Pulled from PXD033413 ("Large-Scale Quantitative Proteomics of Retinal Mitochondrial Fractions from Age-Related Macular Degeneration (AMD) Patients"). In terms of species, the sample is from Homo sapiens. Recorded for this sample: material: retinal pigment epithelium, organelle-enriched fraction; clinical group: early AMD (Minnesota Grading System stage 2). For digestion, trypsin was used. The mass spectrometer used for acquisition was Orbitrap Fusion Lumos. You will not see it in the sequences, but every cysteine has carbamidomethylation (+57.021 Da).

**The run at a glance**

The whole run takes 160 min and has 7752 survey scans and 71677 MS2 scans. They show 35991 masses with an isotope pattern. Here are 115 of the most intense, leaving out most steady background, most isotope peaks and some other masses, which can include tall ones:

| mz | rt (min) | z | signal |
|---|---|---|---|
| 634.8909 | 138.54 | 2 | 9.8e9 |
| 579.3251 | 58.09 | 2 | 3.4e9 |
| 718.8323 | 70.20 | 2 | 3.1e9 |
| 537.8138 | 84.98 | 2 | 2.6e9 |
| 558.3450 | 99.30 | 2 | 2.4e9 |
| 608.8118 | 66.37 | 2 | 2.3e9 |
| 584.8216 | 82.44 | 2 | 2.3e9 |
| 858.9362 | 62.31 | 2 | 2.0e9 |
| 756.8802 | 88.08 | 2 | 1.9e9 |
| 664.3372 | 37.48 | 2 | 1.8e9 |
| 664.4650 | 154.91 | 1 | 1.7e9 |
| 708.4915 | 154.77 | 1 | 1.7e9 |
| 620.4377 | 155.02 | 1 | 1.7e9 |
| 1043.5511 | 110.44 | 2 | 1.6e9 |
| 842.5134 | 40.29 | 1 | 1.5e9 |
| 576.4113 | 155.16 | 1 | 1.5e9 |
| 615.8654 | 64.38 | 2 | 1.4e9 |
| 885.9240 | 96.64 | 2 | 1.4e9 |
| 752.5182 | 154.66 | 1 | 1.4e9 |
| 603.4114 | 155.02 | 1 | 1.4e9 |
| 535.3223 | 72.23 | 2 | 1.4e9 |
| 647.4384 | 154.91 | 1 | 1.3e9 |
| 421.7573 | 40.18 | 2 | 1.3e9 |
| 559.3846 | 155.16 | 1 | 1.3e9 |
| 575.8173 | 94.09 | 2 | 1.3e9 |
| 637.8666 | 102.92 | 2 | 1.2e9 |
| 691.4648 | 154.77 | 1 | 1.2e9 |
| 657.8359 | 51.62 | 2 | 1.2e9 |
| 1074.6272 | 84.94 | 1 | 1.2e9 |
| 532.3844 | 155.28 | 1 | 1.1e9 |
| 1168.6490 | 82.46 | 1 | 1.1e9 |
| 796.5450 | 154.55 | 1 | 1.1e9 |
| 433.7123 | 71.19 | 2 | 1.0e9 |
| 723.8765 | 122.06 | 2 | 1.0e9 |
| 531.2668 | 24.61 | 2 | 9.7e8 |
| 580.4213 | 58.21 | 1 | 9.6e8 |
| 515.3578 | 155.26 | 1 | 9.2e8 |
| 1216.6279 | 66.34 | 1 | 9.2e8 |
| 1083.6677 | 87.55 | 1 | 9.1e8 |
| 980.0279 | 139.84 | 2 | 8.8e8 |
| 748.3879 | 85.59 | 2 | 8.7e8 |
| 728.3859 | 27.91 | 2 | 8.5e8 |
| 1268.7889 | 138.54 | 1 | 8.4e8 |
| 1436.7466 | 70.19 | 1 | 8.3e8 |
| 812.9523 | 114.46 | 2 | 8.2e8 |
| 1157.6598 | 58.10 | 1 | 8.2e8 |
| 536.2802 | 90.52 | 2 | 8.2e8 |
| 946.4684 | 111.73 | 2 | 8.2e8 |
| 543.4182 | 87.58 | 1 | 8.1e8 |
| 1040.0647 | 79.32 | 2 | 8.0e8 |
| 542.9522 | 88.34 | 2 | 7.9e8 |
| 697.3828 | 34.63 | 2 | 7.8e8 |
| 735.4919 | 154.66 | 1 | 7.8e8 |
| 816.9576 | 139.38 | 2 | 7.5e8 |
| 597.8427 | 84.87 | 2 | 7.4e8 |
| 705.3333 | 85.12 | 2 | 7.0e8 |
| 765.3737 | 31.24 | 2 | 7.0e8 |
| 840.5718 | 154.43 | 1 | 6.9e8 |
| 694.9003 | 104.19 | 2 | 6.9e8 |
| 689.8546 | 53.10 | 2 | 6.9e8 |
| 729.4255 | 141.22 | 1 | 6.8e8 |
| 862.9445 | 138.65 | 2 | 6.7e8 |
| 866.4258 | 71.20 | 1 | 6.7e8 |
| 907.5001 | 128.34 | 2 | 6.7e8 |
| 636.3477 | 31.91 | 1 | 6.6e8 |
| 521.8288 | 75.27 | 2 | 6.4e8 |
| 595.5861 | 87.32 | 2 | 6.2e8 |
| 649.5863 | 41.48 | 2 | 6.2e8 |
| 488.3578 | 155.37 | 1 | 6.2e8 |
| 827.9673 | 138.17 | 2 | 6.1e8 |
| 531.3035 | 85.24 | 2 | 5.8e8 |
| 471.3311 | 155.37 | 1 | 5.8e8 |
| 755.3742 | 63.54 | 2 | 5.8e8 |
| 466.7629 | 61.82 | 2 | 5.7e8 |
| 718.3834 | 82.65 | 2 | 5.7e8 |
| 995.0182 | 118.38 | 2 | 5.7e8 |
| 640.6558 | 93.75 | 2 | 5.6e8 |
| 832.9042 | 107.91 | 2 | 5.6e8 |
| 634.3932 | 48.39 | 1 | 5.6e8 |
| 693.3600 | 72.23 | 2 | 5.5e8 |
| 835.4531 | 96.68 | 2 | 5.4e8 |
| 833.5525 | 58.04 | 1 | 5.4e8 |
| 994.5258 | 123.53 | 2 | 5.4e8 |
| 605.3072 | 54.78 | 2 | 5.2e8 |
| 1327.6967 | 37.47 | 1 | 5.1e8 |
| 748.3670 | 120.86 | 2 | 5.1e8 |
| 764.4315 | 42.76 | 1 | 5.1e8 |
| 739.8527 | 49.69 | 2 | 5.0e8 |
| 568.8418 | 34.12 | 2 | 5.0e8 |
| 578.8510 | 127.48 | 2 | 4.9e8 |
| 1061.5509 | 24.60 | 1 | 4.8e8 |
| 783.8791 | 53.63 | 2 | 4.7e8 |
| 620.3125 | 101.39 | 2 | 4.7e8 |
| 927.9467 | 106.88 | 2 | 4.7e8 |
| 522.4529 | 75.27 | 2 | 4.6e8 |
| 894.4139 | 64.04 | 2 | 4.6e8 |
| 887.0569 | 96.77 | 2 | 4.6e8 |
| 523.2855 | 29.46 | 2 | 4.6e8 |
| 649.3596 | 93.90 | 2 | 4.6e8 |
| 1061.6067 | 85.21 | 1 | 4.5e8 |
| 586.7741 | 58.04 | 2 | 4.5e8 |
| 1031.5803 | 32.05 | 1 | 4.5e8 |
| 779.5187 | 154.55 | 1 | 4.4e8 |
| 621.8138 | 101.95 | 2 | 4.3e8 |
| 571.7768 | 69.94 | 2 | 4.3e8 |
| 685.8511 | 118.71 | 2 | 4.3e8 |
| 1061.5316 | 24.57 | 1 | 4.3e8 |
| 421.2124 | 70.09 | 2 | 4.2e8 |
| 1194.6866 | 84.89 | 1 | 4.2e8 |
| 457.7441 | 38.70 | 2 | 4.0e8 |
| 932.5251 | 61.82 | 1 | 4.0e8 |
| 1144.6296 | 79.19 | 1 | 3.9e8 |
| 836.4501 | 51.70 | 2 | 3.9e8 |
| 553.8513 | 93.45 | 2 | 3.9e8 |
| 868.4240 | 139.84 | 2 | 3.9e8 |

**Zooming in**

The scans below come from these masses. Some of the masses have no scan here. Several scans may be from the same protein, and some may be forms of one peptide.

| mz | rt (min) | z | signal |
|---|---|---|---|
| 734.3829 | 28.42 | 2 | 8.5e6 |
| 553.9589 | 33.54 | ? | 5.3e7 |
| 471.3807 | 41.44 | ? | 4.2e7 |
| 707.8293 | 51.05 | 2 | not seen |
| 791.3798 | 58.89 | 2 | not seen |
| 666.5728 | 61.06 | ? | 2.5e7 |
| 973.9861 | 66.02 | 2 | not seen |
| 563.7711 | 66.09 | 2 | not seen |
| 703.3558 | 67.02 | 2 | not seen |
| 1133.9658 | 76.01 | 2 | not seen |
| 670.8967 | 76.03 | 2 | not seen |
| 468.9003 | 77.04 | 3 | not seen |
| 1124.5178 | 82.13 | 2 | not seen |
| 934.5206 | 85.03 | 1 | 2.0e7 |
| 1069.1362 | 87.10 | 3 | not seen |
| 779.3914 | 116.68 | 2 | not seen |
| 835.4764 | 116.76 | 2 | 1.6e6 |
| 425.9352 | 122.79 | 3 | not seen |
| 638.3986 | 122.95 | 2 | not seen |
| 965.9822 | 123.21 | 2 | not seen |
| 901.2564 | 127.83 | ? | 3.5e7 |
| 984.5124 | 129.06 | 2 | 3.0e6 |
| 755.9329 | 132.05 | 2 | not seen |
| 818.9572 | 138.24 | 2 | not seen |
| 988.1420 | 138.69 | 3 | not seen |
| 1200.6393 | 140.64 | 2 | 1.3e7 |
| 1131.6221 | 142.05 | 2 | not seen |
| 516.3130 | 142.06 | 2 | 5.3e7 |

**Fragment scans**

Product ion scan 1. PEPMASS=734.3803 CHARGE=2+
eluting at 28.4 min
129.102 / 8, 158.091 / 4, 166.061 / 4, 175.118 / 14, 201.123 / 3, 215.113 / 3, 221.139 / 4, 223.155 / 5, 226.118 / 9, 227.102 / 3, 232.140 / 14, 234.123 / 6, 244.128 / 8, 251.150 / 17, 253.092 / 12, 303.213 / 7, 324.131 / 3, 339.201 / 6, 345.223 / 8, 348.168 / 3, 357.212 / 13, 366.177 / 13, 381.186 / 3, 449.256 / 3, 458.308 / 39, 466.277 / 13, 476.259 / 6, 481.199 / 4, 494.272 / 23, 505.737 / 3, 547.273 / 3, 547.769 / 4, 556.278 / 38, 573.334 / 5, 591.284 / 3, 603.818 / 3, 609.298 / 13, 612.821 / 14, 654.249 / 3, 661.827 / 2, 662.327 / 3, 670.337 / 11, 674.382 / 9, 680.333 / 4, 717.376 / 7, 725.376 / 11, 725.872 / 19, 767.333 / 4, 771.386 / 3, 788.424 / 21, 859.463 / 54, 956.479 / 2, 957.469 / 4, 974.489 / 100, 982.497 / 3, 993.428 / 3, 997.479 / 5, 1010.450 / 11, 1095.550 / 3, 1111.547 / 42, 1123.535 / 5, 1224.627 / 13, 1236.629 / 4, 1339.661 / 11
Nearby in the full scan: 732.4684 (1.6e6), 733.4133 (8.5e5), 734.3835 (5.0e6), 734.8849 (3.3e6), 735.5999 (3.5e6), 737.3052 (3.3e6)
Peak annotations: {"y1 +R": 175.12, "y2 +G": 232.14, "y3 +I": 345.22, "y4 +L": 458.31, "y5 +D": 573.33, "y6 +T": 674.38, "y7 +N": 788.42, "y8 +A": 859.46, "y9 +D": 974.49, "y10 +H": 1111.55, "y10++": 556.28, "y11 +L": 1224.63, "y11++": 612.82, "y12 +D": 1339.66, "y12++": 670.34, "b2 +KD": 244.13, "b3 +L": 357.21, "b4 +H": 494.27, "b5 +D": 609.30, "b6 +A": 680.33, "b9 +NTD": 1010.45, "b10 +L": 1123.54, "b11 +I": 1236.63, "y1-NH3": 158.09, "y2-NH3": 215.11, "y9-H2O": 956.48, "y9-NH3": 957.47, "y10-H2O++": 547.27, "y10-NH3++": 547.77, "y11-H2O++": 603.82, "y12-NH3++": 661.83, "b2-H2O": 226.12, "b2-NH3": 227.10, "b3-H2O": 339.20, "b4-H2O": 476.26, "b5-H2O": 591.28, "b6-H2O": 662.33, "b9-NH3": 993.43, "a4": 466.28, "prec-H2O++": 725.38, "prec-NH3++": 725.87, "int. LH-CO": 223.16, "int. LH": 251.15, "int. HD": 253.09, "int. HDA": 324.13, "int. DLH": 366.18}
Candidate: KDLHDANTDLIGR
ID confidence: 99%
Other possibilities: none in contention
Protein: Monocarboxylate transporter 1 (SLC16A1, P53985)

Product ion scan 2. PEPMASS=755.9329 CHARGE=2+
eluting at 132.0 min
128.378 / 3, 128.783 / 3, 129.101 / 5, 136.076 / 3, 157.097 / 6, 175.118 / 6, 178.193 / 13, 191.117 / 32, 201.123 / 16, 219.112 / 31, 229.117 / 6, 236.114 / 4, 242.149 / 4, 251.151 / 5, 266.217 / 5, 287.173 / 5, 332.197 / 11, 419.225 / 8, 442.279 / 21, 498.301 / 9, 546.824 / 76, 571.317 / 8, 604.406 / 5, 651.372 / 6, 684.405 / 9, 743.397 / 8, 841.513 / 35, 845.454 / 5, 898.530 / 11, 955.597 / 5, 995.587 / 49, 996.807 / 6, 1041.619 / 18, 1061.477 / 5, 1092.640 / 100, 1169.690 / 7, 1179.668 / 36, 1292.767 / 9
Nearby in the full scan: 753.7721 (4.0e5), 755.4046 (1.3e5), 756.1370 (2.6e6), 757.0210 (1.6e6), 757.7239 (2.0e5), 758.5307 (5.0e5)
Peak annotations: {"y1 +R": 175.12, "y4 +GPL": 442.28, "y5 +E": 571.32, "y6 +L": 684.41, "y8 +TL": 898.53, "y9 +P": 995.59, "y9++": 498.30, "y10 +P": 1092.64, "y10++": 546.82, "y11 +S": 1179.67, "y12 +L": 1292.77, "b2 +AF": 219.11, "b3 +L": 332.20, "b4 +S": 419.23, "a2": 191.12, "int. LS": 201.12, "int. PPTLLE": 651.37}
Candidate: AFLSPPTLLEGPLR
ID confidence: 99%
Other possibilities: none in contention
Protein: Melanoma inhibitory activity protein 2 (MIA2, Q96PC5)

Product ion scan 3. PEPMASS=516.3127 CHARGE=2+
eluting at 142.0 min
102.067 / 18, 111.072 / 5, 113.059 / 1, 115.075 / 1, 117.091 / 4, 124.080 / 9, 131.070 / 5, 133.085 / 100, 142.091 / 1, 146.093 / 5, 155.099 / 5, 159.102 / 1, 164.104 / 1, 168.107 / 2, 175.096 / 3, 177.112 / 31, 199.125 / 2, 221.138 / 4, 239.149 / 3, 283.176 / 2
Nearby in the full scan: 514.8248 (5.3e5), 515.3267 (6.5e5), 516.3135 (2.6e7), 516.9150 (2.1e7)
Peak annotations: none made
Candidate: ETRASVIKK
ID confidence: 60%
Other possibilities: anything else, 40%
Protein: Interferon regulatory factor 2 (IRF2, P14316), if the peptide is right

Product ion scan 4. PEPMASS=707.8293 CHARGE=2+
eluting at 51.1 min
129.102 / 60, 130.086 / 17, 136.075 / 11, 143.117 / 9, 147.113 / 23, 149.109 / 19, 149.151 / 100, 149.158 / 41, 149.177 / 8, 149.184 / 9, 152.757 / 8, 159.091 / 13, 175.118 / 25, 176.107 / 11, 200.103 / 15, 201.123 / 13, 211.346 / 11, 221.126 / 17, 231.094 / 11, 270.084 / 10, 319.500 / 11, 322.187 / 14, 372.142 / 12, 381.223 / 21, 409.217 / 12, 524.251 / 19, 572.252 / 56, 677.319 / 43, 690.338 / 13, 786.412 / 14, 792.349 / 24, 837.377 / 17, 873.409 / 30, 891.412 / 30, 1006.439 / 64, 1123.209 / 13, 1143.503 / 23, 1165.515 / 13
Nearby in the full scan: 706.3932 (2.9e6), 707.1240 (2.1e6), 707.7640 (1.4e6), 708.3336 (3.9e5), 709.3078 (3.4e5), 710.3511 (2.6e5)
Peak annotations: {"y1 +R": 175.12, "y5": 677.32, "y6 +D": 792.35, "y7 +V": 891.41, "y8 +D": 1006.44, "y9 +H": 1143.50, "y9++": 572.25, "b4": 409.22, "b5 +D": 524.25, "y7-H2O": 873.41, "a4": 381.22, "Imm-W": 159.09}
Candidate: TGLHDVDQGWMR
ID confidence: 99%
Other possibilities: none in contention
Protein: Chitinase domain-containing protein 1 (CHID1, Q9BWS9)

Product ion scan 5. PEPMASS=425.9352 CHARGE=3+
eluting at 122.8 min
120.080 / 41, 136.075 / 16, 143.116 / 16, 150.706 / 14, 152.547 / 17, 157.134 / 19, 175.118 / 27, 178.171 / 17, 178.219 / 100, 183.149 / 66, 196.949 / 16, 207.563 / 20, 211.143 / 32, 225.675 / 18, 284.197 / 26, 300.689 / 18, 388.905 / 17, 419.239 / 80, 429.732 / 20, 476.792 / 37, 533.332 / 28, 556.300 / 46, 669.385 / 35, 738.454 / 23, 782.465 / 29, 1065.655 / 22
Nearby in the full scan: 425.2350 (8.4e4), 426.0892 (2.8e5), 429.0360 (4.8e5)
Peak annotations: {"y1 +R": 175.12, "y3 +PF": 419.24, "y4 +H": 556.30, "y5 +L": 669.39, "y6 +L": 782.47, "y8++ +GL": 476.79, "y9 +L": 1065.66, "y9++": 533.33, "b2 +LP": 211.14, "a2": 183.15, "int. LGL": 284.20, "Imm-F": 120.08}
Candidate: LPLGLLLHPFR
ID confidence: 99%
Other possibilities: none in contention
Protein: Protein transport protein Sec24B (SEC24B, O95487)

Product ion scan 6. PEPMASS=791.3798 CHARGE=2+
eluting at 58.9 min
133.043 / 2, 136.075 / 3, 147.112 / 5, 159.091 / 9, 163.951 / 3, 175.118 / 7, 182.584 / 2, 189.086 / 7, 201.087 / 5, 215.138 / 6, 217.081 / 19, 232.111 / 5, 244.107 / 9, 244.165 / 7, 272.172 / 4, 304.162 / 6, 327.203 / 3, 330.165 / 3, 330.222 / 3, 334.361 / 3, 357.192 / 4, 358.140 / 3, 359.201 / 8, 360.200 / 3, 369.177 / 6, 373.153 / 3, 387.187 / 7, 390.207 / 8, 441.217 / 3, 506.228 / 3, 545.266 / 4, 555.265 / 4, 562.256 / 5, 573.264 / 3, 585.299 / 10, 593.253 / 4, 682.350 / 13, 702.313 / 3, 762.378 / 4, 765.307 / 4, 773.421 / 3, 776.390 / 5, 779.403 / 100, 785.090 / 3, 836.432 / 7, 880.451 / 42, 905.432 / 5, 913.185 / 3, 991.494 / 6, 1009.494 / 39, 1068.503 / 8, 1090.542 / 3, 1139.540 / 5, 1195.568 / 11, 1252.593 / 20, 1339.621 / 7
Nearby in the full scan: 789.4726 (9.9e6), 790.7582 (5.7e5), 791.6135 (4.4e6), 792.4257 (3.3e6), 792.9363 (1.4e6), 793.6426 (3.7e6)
Peak annotations: {"y1 +R": 175.12, "y2 +P": 272.17, "y3 +S": 359.20, "y5 +PE": 585.30, "y6 +P": 682.35, "y7 +P": 779.40, "y7++": 390.21, "y8 +T": 880.45, "y9 +E": 1009.49, "y10 +W": 1195.57, "y11 +G": 1252.59, "b2 +SE": 217.08, "b3 +I": 330.17, "b4 +G": 387.19, "b5 +W": 573.26, "b6 +E": 702.31, "y7-NH3": 762.38, "y9-H2O": 991.49, "b4-H2O": 369.18, "a2": 189.09, "int. GW": 244.11, "int. IGW": 357.19, "Imm-W": 159.09}
Candidate: SEIGWETPPPESPR
ID confidence: 99%
Other possibilities: none in contention
Protein: Beta-1-syntrophin (SNTB1, Q13884)

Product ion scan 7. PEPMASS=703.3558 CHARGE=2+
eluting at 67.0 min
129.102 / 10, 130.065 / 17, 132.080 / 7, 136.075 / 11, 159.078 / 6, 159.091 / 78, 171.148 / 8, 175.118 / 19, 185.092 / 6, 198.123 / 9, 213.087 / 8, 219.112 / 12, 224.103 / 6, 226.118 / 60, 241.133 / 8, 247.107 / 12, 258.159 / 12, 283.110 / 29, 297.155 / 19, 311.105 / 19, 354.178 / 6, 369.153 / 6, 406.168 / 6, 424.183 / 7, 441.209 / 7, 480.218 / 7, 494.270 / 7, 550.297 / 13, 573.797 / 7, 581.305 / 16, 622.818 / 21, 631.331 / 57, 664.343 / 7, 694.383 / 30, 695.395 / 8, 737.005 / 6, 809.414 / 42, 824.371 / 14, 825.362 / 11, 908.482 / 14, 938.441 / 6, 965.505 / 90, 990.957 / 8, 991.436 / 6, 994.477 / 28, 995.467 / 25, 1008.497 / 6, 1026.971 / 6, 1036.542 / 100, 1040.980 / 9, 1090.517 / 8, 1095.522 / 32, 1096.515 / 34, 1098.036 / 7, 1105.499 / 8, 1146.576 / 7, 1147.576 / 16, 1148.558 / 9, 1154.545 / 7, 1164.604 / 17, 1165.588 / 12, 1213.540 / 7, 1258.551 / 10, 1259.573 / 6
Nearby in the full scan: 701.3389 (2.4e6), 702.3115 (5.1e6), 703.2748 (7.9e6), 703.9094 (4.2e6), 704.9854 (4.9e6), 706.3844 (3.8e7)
Peak annotations: {"y1 +R": 175.12, "y4 +FAT": 494.27, "y5 +S": 581.31, "y6 +L": 694.38, "y7 +D": 809.41, "y8 +V": 908.48, "y9 +G": 965.51, "y10 +A": 1036.54, "y11 +Q": 1164.60, "y12++ +P": 631.33, "b5": 441.21, "y2-H2O": 258.16, "y11-NH3": 1147.58, "y11-H2O++": 573.80, "y12-NH3++": 622.82, "b3-H2O": 224.10, "b5-NH3": 424.18, "b6-H2O": 480.22, "int. SP": 185.09, "int. PQ-CO": 198.12, "int. FA": 219.11, "int. PQ": 226.12, "int. PQA": 297.16, "int. PQAG": 354.18}
Candidate: GSPQAGVDLSFATR
ID confidence: 99%
Other possibilities: none in contention
Protein: Beta-1-syntrophin (SNTB1, Q13884)

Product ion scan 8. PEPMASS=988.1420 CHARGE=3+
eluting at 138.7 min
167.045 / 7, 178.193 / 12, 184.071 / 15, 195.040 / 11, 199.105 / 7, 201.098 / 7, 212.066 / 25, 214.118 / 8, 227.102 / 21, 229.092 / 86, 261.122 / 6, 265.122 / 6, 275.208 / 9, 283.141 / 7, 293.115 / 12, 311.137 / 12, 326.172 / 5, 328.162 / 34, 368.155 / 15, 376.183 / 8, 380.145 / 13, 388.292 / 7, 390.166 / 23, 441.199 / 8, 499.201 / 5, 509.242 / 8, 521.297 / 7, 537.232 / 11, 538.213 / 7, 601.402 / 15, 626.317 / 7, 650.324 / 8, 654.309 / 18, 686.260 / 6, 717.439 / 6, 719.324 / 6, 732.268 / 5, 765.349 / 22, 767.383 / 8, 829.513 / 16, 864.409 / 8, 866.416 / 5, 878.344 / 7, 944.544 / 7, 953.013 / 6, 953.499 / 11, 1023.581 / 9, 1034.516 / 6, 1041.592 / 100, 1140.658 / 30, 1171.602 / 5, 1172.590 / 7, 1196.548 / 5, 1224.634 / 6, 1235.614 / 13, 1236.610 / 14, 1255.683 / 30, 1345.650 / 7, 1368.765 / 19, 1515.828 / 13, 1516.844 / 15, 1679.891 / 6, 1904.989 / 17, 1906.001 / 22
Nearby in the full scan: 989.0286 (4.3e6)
Peak annotations: {"y2 +KK": 275.21, "y3 +I": 388.29, "y5 +NV": 601.40, "y7 +LD": 829.51, "y8 +D": 944.54, "y9 +P": 1041.59, "y9++": 521.30, "y10 +V": 1140.66, "y11 +D": 1255.68, "y12 +L": 1368.77, "y13 +F": 1515.83, "y16 +PEY": 1904.99, "y16++": 953.01, "y17++ +Y": 1034.52, "b2 +NN": 229.09, "b3 +V": 328.16, "y9-H2O": 1023.58, "y19-H2O++": 1171.60, "b2-NH3": 212.07, "b3-NH3": 311.14, "b4-NH3": 368.16, "b5-NH3": 499.20, "b8-NH3": 878.34, "a2": 201.10, "int. NV": 214.12, "int. PE": 227.10, "int. YP": 261.12, "int. YE": 293.12, "int. PDL": 326.17, "int. FLD": 376.18, "int. SYE": 380.15, "int. EYP": 390.17, "int. PDLD": 441.20, "int. PEYF": 537.23, "int. PDLDNV": 654.31, "int. PEYFLD": 765.35, "y13 M+1": 1516.84, "y16 M+1": 1906.00}
Candidate: NNVGMSYEYPEYFLDVPDLDNVIKK
ID confidence: 99%
Other possibilities: none in contention
Protein: Very-long-chain 3-oxoacyl-CoA reductase (HSD17B12, Q53GQ0)

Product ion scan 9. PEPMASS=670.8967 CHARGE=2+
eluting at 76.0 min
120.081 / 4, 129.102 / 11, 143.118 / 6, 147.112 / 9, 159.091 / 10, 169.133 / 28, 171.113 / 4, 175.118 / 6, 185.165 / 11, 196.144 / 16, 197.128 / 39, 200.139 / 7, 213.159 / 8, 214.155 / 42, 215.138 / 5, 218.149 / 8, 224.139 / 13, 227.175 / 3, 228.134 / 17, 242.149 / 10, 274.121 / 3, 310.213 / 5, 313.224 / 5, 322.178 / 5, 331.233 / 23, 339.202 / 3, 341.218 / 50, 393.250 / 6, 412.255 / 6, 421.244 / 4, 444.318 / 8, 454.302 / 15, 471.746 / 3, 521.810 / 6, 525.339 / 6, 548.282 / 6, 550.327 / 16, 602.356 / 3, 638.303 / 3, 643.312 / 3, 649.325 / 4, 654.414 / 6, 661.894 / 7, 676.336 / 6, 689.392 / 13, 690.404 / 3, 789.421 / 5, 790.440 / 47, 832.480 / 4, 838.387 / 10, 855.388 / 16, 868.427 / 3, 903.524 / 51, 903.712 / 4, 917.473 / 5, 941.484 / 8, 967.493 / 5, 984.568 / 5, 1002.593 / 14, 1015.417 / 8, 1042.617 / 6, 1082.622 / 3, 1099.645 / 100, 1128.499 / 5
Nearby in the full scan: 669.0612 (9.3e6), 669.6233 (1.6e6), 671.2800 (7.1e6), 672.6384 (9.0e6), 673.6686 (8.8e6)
Peak annotations: {"y1 +R": 175.12, "y5": 602.36, "y6 +S": 689.39, "y7 +T": 790.44, "y8 +I": 903.52, "y9 +V": 1002.59, "y10 +P": 1099.65, "y10++": 550.33, "b2 +QL": 242.15, "b3 +P": 339.20, "y10-NH3": 1082.62, "b2-H2O": 224.14, "b3-NH3": 322.18, "b4-NH3": 421.24, "a2": 214.16, "prec-H2O++": 661.89, "int. PV-CO": 169.13, "int. VI-CO": 185.17, "int. PV": 197.13, "int. VI": 213.16, "int. IT": 215.14, "int. LPV": 310.21}
Candidate: QLPVITSNTIVR
ID confidence: 99%
Other possibilities: none in contention
Protein: Protein transport protein Sec24B (SEC24B, O95487)

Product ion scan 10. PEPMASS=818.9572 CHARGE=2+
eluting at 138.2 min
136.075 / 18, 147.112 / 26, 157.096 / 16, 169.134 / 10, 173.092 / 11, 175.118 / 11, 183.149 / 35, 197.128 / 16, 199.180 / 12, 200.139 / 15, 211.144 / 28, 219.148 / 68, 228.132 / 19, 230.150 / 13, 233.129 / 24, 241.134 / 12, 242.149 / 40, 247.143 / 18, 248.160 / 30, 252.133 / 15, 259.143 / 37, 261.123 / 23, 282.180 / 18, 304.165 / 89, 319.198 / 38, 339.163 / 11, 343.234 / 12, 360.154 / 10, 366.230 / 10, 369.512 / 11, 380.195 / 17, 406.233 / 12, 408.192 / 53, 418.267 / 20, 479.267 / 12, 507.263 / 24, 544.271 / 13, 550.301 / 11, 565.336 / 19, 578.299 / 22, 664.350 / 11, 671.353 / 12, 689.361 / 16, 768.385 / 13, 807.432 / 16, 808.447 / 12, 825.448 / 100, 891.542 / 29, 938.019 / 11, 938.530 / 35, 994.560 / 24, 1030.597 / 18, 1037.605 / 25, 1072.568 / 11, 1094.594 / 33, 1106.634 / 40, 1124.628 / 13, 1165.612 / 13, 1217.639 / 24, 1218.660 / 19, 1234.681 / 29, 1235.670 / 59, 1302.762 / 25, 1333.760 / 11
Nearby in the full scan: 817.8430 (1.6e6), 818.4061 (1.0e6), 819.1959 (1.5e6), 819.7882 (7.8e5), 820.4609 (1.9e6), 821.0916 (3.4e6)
Peak annotations: {"y1 +K": 147.11, "y2 +T": 248.16, "y3 +A": 319.20, "y4 +V": 418.27, "y5 +F": 565.34, "y7 +PY": 825.45, "y8 +L": 938.53, "y9 +V": 1037.61, "y10 +S[Dehydrated]": 1106.63, "y11 +Q": 1234.68, "y12 +V": 1333.76, "b2 +GV": 157.10, "b3 +F": 304.17, "b10": 1072.57, "y2-H2O": 230.15, "y7-H2O": 807.43, "y11-NH3": 1217.64, "int. S[Dehydrated]VL": 282.18, "int. PYF": 408.19, "int. PYFV": 507.26, "int. PYFVA": 578.30, "Imm-Y": 136.08}
Candidate: GVFVQS[Dehydrated]VLPYFVATK
ID confidence: 90%
Other possibilities: none in contention
Protein: Very-long-chain 3-oxoacyl-CoA reductase (HSD17B12, Q53GQ0)

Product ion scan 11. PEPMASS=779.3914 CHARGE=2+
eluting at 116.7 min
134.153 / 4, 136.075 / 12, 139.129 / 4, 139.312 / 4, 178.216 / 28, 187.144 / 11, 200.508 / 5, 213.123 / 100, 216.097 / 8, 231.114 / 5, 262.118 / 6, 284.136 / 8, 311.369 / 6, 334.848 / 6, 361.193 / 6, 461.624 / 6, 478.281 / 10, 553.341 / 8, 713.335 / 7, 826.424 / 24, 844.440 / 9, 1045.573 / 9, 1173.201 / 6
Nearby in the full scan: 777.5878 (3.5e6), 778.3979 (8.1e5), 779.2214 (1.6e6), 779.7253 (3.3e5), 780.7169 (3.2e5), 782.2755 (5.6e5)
Peak annotations: {"y2 +PP": 213.12, "y10": 1045.57, "b8": 713.34, "b9 +I": 826.42}
Candidate: GAAPESSLITFEAAPP
ID confidence: 85%
Other possibilities: anything else, 15%
Protein: Transmembrane protein 115 (TMEM115, Q12893)

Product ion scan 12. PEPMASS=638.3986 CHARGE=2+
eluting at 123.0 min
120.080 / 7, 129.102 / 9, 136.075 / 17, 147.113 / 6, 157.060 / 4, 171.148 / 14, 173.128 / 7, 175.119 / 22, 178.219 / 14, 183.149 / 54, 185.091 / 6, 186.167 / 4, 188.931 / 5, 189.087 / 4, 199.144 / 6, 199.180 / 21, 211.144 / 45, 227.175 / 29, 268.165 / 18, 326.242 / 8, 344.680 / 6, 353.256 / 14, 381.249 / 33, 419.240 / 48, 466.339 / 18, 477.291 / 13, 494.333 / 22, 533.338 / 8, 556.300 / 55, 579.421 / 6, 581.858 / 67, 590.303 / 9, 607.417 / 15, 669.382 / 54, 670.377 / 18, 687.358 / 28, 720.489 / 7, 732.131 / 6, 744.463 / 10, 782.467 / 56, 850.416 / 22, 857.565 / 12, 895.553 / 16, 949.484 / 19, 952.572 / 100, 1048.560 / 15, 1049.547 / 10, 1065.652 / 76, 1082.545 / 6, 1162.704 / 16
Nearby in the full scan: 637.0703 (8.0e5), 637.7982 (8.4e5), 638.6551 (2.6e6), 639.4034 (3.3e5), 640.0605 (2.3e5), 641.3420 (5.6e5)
Same neutral mass as scan 5, in a different charge state and at about the same time. Recurring here: scan 5's b2, y1, y3, y4, y5, y6 and y9.
Peak annotations: {"y1 +R": 175.12, "y3 +PF": 419.24, "y4 +H": 556.30, "y5 +L": 669.38, "y6 +L": 782.47, "y7 +L": 895.55, "y8 +G": 952.57, "y9 +L": 1065.65, "y10 +P": 1162.70, "y10++": 581.86, "b2 +LP": 211.14, "b4 +LG": 381.25, "b5 +L": 494.33, "b6 +L": 607.42, "b8 +LH": 857.57, "a2": 183.15, "a4": 353.26, "a5": 466.34, "a6": 579.42, "int. LL-CO": 199.18, "int. LL": 227.18, "int. PLG": 268.17, "Imm-F": 120.08}
Candidate: LPLGLLLHPFR
ID confidence: 99%
Other possibilities: none in contention
Protein: Protein transport protein Sec24B (SEC24B, O95487)

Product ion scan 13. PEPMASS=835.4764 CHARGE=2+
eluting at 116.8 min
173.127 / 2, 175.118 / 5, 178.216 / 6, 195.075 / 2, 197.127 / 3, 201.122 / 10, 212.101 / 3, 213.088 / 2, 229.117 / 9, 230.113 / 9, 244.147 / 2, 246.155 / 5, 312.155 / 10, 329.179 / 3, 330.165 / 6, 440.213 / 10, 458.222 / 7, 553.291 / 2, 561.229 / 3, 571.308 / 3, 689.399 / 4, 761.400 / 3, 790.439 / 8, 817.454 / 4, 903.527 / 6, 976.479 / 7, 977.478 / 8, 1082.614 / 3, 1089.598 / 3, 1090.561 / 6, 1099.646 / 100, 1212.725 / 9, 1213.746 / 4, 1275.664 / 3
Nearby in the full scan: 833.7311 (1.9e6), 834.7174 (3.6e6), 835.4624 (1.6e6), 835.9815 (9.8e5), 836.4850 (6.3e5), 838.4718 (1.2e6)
Compared with scan 9, this peptide measures about 329.16 Da heavier. Recurring here: that scan's y1, y6, y7, y8 and y10. Shifted by that mass: that scan's b2 to 571.31 (b5 here).
Peak annotations: {"y1 +R": 175.12, "y6": 689.40, "y7 +T": 790.44, "y8 +I": 903.53, "y10 +PV": 1099.65, "y11 +L": 1212.73, "b2 +DL": 229.12, "b3 +T": 330.17, "b4 +Q": 458.22, "b5 +L": 571.31, "y10-NH3": 1082.61, "b3-H2O": 312.16, "b4-H2O": 440.21, "b5-H2O": 553.29, "a2": 201.12, "int. PV": 197.13, "int. TQ-H2O": 212.10, "int. TQ": 230.11, "int. NTI": 329.18}
Candidate: DLTQLPVITSNTIVR
ID confidence: 99%
Other possibilities: none in contention
Protein: Protein transport protein Sec24B (SEC24B, O95487)

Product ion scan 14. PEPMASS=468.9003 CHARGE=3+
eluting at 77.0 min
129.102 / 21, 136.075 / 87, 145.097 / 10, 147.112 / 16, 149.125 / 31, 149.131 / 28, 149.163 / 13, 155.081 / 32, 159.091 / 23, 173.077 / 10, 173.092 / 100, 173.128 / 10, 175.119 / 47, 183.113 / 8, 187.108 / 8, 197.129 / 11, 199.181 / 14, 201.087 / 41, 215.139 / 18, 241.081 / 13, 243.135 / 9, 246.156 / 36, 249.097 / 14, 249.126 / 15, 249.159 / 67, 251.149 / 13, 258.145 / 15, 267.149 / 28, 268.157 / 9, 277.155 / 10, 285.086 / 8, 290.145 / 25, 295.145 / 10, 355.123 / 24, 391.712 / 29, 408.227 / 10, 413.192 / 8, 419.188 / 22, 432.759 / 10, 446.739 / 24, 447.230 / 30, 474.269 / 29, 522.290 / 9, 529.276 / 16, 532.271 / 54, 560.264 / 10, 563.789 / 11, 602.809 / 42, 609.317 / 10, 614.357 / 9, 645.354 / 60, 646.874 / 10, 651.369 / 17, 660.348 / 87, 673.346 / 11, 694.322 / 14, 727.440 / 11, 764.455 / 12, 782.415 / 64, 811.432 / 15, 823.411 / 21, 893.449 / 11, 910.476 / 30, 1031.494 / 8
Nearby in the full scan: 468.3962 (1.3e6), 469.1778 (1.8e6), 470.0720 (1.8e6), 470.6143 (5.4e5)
Peak annotations: {"y1 +R": 175.12, "y2 +D": 290.15, "y3 +E": 419.19, "y4 +I": 532.27, "y5 +L": 645.35, "y6 +H": 782.42, "y6++": 391.71, "y7 +Q": 910.48, "y8++ +F": 529.28, "y9++ +F": 602.81, "b2 +AE": 201.09, "y7-NH3": 893.45, "y7-H2O++": 446.74, "y7-NH3++": 447.23, "a2": 173.09, "int. FQH": 413.19, "int. FFQH": 560.26}
Candidate: AEFFQHLIEDR
ID confidence: 99%
Other possibilities: none in contention
Protein: Protein transport protein Sec24B (SEC24B, O95487)

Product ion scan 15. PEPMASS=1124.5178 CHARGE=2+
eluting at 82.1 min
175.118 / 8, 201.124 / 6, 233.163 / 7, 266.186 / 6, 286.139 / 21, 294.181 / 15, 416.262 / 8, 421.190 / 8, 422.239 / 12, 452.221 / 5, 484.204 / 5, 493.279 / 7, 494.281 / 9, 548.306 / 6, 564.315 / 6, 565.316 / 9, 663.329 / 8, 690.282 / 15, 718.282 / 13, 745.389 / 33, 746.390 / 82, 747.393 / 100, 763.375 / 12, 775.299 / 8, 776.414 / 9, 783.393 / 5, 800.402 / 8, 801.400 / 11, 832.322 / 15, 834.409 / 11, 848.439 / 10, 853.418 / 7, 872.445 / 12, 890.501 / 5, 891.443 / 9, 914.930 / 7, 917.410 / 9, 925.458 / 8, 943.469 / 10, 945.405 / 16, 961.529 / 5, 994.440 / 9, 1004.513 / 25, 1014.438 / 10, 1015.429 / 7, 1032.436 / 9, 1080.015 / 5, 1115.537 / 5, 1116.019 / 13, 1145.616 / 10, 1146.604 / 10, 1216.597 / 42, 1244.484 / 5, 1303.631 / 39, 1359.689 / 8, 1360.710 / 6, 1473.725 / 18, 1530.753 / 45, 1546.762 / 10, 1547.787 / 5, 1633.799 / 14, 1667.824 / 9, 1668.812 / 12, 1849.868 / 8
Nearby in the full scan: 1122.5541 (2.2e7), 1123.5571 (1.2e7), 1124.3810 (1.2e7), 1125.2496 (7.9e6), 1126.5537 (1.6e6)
Peak annotations: {"y1 +R": 175.12, "y3 +QI": 416.26, "y6 +SME": 763.38, "y7 +Q": 891.44, "y8 +L": 1004.51, "y10 +PD": 1216.60, "y11 +S": 1303.63, "y13 +GL": 1473.73, "y14 +G": 1530.75, "y15 +H": 1667.82, "y15++": 834.41, "y17++ +CC": 994.44, "b3 +IFC": 421.19, "b5 +CH": 718.28, "b6 +G": 775.30, "b7 +G": 832.32, "b8 +L": 945.41, "b9 +S": 1032.44, "b9-H2O": 1014.44, "a2": 233.16, "a5": 690.28, "a8": 917.41}
Candidate: IFCCHGGLSPDLQSMEQIR
ID confidence: 99%
Other possibilities: none in contention
Protein: Serine/threonine-protein phosphatase PP1-alpha catalytic subunit (PPP1CA, P62136) (or a close relative)

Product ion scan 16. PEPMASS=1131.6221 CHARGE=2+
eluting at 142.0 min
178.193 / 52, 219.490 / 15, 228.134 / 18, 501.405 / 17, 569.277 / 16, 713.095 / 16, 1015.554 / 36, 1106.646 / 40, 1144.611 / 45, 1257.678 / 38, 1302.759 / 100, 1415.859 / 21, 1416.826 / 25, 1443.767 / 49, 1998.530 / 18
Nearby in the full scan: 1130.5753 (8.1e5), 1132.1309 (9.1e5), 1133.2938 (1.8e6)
Peak annotations: {"y10": 1106.65, "y12 +PV": 1302.76, "y13 +L": 1415.86, "b2 +LN": 228.13}
Candidate: LNISSGSGMLPVPLLTIYSATK
ID confidence: 60%
Other possibilities: anything else, 40%
Protein: Very-long-chain 3-oxoacyl-CoA reductase (HSD17B12, Q53GQ0), if the peptide is right

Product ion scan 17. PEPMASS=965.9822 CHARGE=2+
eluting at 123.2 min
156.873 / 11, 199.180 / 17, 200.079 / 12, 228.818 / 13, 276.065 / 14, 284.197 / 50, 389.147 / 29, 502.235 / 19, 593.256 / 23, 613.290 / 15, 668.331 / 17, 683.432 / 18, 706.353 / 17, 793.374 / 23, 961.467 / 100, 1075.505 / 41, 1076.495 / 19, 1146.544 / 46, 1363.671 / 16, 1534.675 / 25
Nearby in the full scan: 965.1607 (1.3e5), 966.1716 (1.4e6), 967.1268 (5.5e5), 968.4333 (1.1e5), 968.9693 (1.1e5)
Peak annotations: {"y5": 593.26, "y6 +L": 706.35, "y7 +S": 793.37, "y9 +PA": 961.47, "y10 +N": 1075.51, "y11 +A": 1146.54, "y14 +CDI": 1534.68, "b3 +GII": 284.20, "int. CD": 276.07, "int. ICD": 389.15, "int. IICD": 502.24}
Candidate: GIIICDIANPASLDEMAK
ID confidence: 90%
Other possibilities: none in contention
Protein: Saccharopine dehydrogenase-like oxidoreductase (SCCPDH, Q8NBX0)

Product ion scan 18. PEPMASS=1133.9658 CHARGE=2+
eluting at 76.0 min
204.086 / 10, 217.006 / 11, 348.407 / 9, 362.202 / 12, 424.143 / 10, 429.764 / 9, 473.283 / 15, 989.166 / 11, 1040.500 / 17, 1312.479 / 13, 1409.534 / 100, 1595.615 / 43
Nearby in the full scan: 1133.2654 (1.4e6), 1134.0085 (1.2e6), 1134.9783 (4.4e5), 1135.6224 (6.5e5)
Peak annotations: {"y4": 362.20, "y12": 1312.48, "y13 +P": 1409.53, "y14 +W": 1595.62}
Candidate: VEDQSIWPSMDDDEEESGAK
ID confidence: 60%
Other possibilities: anything else, 40%
Protein: Transmembrane protein 115 (TMEM115, Q12893), if the peptide is right

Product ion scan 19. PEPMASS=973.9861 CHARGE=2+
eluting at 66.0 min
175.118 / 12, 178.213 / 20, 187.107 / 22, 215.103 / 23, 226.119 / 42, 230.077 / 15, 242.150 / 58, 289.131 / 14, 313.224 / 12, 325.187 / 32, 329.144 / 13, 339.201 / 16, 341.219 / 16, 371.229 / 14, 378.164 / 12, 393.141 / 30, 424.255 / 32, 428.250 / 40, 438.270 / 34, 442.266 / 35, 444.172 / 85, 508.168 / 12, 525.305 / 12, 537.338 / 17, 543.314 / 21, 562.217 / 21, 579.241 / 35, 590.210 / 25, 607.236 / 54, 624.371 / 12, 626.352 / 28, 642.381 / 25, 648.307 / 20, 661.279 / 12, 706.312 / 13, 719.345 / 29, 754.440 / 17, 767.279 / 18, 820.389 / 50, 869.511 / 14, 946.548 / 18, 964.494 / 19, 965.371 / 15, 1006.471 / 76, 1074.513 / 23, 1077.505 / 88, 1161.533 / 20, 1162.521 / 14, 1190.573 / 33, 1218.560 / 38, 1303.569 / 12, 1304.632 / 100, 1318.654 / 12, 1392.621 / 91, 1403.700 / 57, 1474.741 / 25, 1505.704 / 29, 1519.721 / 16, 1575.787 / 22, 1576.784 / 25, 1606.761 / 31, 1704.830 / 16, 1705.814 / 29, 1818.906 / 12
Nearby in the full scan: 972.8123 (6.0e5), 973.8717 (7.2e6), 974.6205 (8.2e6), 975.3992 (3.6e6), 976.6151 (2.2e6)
Peak annotations: {"y4": 428.25, "y6 +PT": 626.35, "y7 +K": 754.44, "y9 +CC": 1074.51, "y10 +S": 1161.53, "y11 +G": 1218.56, "y13 +SS": 1392.62, "y14 +I": 1505.70, "y15 +T": 1606.76, "y16 +V": 1705.81, "y17 +I": 1818.91, "b3 +GAI": 242.15, "b4 +V": 341.22, "b5 +T": 442.27, "b7 +IS": 642.38, "b15": 1519.72, "b5-H2O": 424.26, "b6-H2O": 537.34, "b7-H2O": 624.37, "a4": 313.22, "int. PQL": 339.20}
Candidate: GAIVTISSGSCCKPTPQLA
ID confidence: 99%
Other possibilities: none in contention
Protein: Inactive hydroxysteroid dehydrogenase-like protein 1 (HSDL1, Q3SXM5)

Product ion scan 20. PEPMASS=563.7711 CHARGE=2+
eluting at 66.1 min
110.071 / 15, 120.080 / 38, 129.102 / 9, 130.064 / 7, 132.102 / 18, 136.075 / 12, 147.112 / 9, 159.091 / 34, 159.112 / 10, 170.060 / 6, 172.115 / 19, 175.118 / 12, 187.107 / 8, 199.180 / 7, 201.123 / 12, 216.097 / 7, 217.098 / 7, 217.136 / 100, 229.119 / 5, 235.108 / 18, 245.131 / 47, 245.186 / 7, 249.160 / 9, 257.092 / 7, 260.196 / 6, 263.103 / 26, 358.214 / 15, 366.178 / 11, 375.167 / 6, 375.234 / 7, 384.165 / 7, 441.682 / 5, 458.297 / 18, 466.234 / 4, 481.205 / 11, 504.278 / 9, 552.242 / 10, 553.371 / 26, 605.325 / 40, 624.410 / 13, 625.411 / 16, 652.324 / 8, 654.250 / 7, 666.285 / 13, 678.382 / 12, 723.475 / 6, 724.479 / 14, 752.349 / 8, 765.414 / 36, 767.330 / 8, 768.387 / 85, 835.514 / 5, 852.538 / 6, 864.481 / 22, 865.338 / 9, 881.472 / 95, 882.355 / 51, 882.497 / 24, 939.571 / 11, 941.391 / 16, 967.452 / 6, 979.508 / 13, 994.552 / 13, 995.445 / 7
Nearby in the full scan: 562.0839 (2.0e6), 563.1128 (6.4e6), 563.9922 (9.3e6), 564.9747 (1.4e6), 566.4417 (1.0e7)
Peak annotations: {"y1 +I": 132.10, "y2 +L": 245.19, "b2 +DL": 229.12, "b3 +H": 366.18, "b4 +D": 481.21, "b5 +A": 552.24, "b6 +N": 666.29, "b7 +T": 767.33, "b7++": 384.17, "b8 +D": 882.36, "b8++": 441.68, "b9 +L": 995.45, "b7-H2O++": 375.17, "b8-NH3": 865.34, "a2": 201.12, "a9": 967.45, "Imm-H": 110.07}
Candidate: DLHDANTDLI
ID confidence: 99%
Other possibilities: none in contention
Protein: Monocarboxylate transporter 1 (SLC16A1, P53985)

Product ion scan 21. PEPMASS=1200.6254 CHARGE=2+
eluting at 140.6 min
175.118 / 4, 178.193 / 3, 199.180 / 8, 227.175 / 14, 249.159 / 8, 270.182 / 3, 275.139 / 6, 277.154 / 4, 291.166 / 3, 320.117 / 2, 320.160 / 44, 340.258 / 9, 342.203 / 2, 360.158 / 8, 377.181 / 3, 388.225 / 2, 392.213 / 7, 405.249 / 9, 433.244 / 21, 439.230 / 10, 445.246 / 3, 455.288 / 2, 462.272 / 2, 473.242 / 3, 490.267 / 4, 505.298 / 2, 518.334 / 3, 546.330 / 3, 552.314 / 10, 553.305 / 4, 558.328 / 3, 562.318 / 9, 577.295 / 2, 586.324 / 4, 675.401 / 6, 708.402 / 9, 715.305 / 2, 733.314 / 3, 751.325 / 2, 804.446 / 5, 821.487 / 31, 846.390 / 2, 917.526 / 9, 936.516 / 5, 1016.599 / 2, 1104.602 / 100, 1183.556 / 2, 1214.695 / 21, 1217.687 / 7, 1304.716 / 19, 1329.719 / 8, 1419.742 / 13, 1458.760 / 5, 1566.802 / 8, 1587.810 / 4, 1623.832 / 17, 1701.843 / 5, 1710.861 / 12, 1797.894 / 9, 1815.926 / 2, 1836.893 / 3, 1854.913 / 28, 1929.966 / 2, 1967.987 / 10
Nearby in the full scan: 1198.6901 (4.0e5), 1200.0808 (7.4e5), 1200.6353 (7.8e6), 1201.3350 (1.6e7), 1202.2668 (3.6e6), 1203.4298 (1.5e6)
Peak annotations: {"y1 +R": 175.12, "y3 +YT": 439.23, "y4 +I": 552.31, "y6 +GV": 708.40, "y7 +L": 821.49, "y8 +D": 936.52, "y10 +PA": 1104.60, "y11 +I": 1217.69, "y12 +S": 1304.72, "y13 +D": 1419.74, "y14 +F": 1566.80, "y15 +G": 1623.83, "y16 +S": 1710.86, "y17 +S": 1797.89, "y18 +G": 1854.91, "y19 +I": 1967.99, "b3 +GVY": 320.16, "b4 +I": 433.24, "b5 +I": 546.33, "b12": 1183.56, "y18-H2O": 1836.89, "a4": 405.25, "a5": 518.33, "int. II-CO": 199.18, "int. II": 227.18, "int. YI-CO": 249.16, "int. LGV": 270.18, "int. YI": 277.15}
Candidate: GVYIIGSSGFDSIPADLGVIYTR
ID confidence: 99%
Other possibilities: none in contention
Protein: Saccharopine dehydrogenase-like oxidoreductase (SCCPDH, Q8NBX0)

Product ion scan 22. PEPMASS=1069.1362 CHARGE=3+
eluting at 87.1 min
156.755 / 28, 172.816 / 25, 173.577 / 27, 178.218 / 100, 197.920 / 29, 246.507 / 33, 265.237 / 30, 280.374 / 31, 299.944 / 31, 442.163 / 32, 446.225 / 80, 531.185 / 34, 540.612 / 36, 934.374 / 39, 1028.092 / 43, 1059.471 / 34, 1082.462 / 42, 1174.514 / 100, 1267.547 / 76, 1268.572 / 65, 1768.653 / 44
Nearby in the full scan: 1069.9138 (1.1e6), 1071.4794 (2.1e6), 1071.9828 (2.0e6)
Peak annotations: {"y4": 446.23, "y20++": 1082.46, "y23++ +WPS": 1267.55, "b21++": 1174.51}
Candidate: VEDQSIWPSMDDDEEESGAKVDSPLPSDK
ID confidence: 60%
Other possibilities: anything else, 40%
Protein: Transmembrane protein 115 (TMEM115, Q12893), if the peptide is right

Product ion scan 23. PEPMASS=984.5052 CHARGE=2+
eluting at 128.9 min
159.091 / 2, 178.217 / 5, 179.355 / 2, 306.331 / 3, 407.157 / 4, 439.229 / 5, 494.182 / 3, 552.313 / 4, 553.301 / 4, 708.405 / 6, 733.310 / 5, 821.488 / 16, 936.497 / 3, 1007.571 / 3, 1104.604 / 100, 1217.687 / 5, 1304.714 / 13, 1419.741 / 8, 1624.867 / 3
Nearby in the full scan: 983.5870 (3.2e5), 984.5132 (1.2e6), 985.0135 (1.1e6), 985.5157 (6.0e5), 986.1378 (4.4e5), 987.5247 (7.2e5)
Against scan 21, this peptide measures about 432.24 Da lighter. The peaks in common include that scan's y3, y4, y6, y7, y10, y11, y12 and y13.
Peak annotations: {"y3 +YTR": 439.23, "y4 +I": 552.31, "y6 +GV": 708.41, "y7 +L": 821.49, "y10 +PAD": 1104.60, "y11 +I": 1217.69, "y12 +S": 1304.71, "y13 +D": 1419.74, "b8-H2O": 733.31, "int. SGFD": 407.16, "int. PADLGV": 553.30}
Candidate: IGSSGFDSIPADLGVIYTR
ID confidence: 99%
Other possibilities: none in contention
Protein: Saccharopine dehydrogenase-like oxidoreductase (SCCPDH, Q8NBX0)

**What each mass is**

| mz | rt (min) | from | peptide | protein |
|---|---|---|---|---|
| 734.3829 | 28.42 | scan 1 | KDLHDANTDLIGR | SLC16A1 |
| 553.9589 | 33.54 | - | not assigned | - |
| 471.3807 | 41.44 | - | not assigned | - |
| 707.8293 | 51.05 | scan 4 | TGLHDVDQGWMR | CHID1 |
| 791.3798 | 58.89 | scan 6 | SEIGWETPPPESPR | SNTB1 |
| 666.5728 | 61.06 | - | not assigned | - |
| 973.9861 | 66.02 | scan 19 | GAIVTISSGSCCKPTPQLA | HSDL1 |
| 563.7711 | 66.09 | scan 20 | DLHDANTDLI | SLC16A1 |
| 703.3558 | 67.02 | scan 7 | GSPQAGVDLSFATR | SNTB1 |
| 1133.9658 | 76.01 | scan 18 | VEDQSIWPSMDDDEEESGAK (uncertain) | TMEM115, if the peptide is right |
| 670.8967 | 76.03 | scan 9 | QLPVITSNTIVR | SEC24B |
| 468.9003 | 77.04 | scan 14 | AEFFQHLIEDR | SEC24B |
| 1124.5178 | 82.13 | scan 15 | IFCCHGGLSPDLQSMEQIR | PPP1CA (or a close relative) |
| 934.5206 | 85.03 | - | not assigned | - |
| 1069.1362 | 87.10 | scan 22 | VEDQSIWPSMDDDEEESGAKVDSPLPSDK (uncertain) | TMEM115, if the peptide is right |
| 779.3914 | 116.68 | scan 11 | GAAPESSLITFEAAPP | TMEM115 |
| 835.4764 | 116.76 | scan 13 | DLTQLPVITSNTIVR | SEC24B |
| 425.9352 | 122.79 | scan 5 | LPLGLLLHPFR | SEC24B |
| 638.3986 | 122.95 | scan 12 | LPLGLLLHPFR | SEC24B |
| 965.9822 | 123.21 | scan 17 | GIIICDIANPASLDEMAK | SCCPDH |
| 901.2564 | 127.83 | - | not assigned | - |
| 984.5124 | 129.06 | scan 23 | IGSSGFDSIPADLGVIYTR | SCCPDH |
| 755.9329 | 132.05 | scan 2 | AFLSPPTLLEGPLR | MIA2 |
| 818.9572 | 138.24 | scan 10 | GVFVQS[Dehydrated]VLPYFVATK | HSD17B12 |
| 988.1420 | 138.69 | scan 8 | NNVGMSYEYPEYFLDVPDLDNVIKK | HSD17B12 |
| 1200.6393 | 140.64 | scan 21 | GVYIIGSSGFDSIPADLGVIYTR | SCCPDH |
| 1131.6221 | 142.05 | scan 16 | LNISSGSGMLPVPLLTIYSATK (uncertain) | HSD17B12, if the peptide is right |
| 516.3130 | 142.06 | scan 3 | ETRASVIKK (uncertain) | IRF2, if the peptide is right |

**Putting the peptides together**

- Scans 1 and 20: 2 peptides of Monocarboxylate transporter 1 (SLC16A1, P53985). These scans cover residues 224-236 of its 500 residues.
- Scans 5, 9, 12, 13 and 14: 4 peptides of Protein transport protein Sec24B (SEC24B, O95487). These scans cover residues 579-604 and 1238-1248 of its 1268 residues.
- Scans 6 and 7: 2 peptides of Beta-1-syntrophin (SNTB1, Q13884). These scans cover residues 208-221 and 388-401 of its 538 residues.
- Scans 8 and 10: 2 peptides of Very-long-chain 3-oxoacyl-CoA reductase (HSD17B12, Q53GQ0). These scans cover residues 132-156 and 224-238 of its 312 residues. Scan 16 may belong here too.
- Scans 17, 21 and 23: 3 peptides of Saccharopine dehydrogenase-like oxidoreductase (SCCPDH, Q8NBX0). These scans cover residues 73-90 and 145-167 of its 429 residues.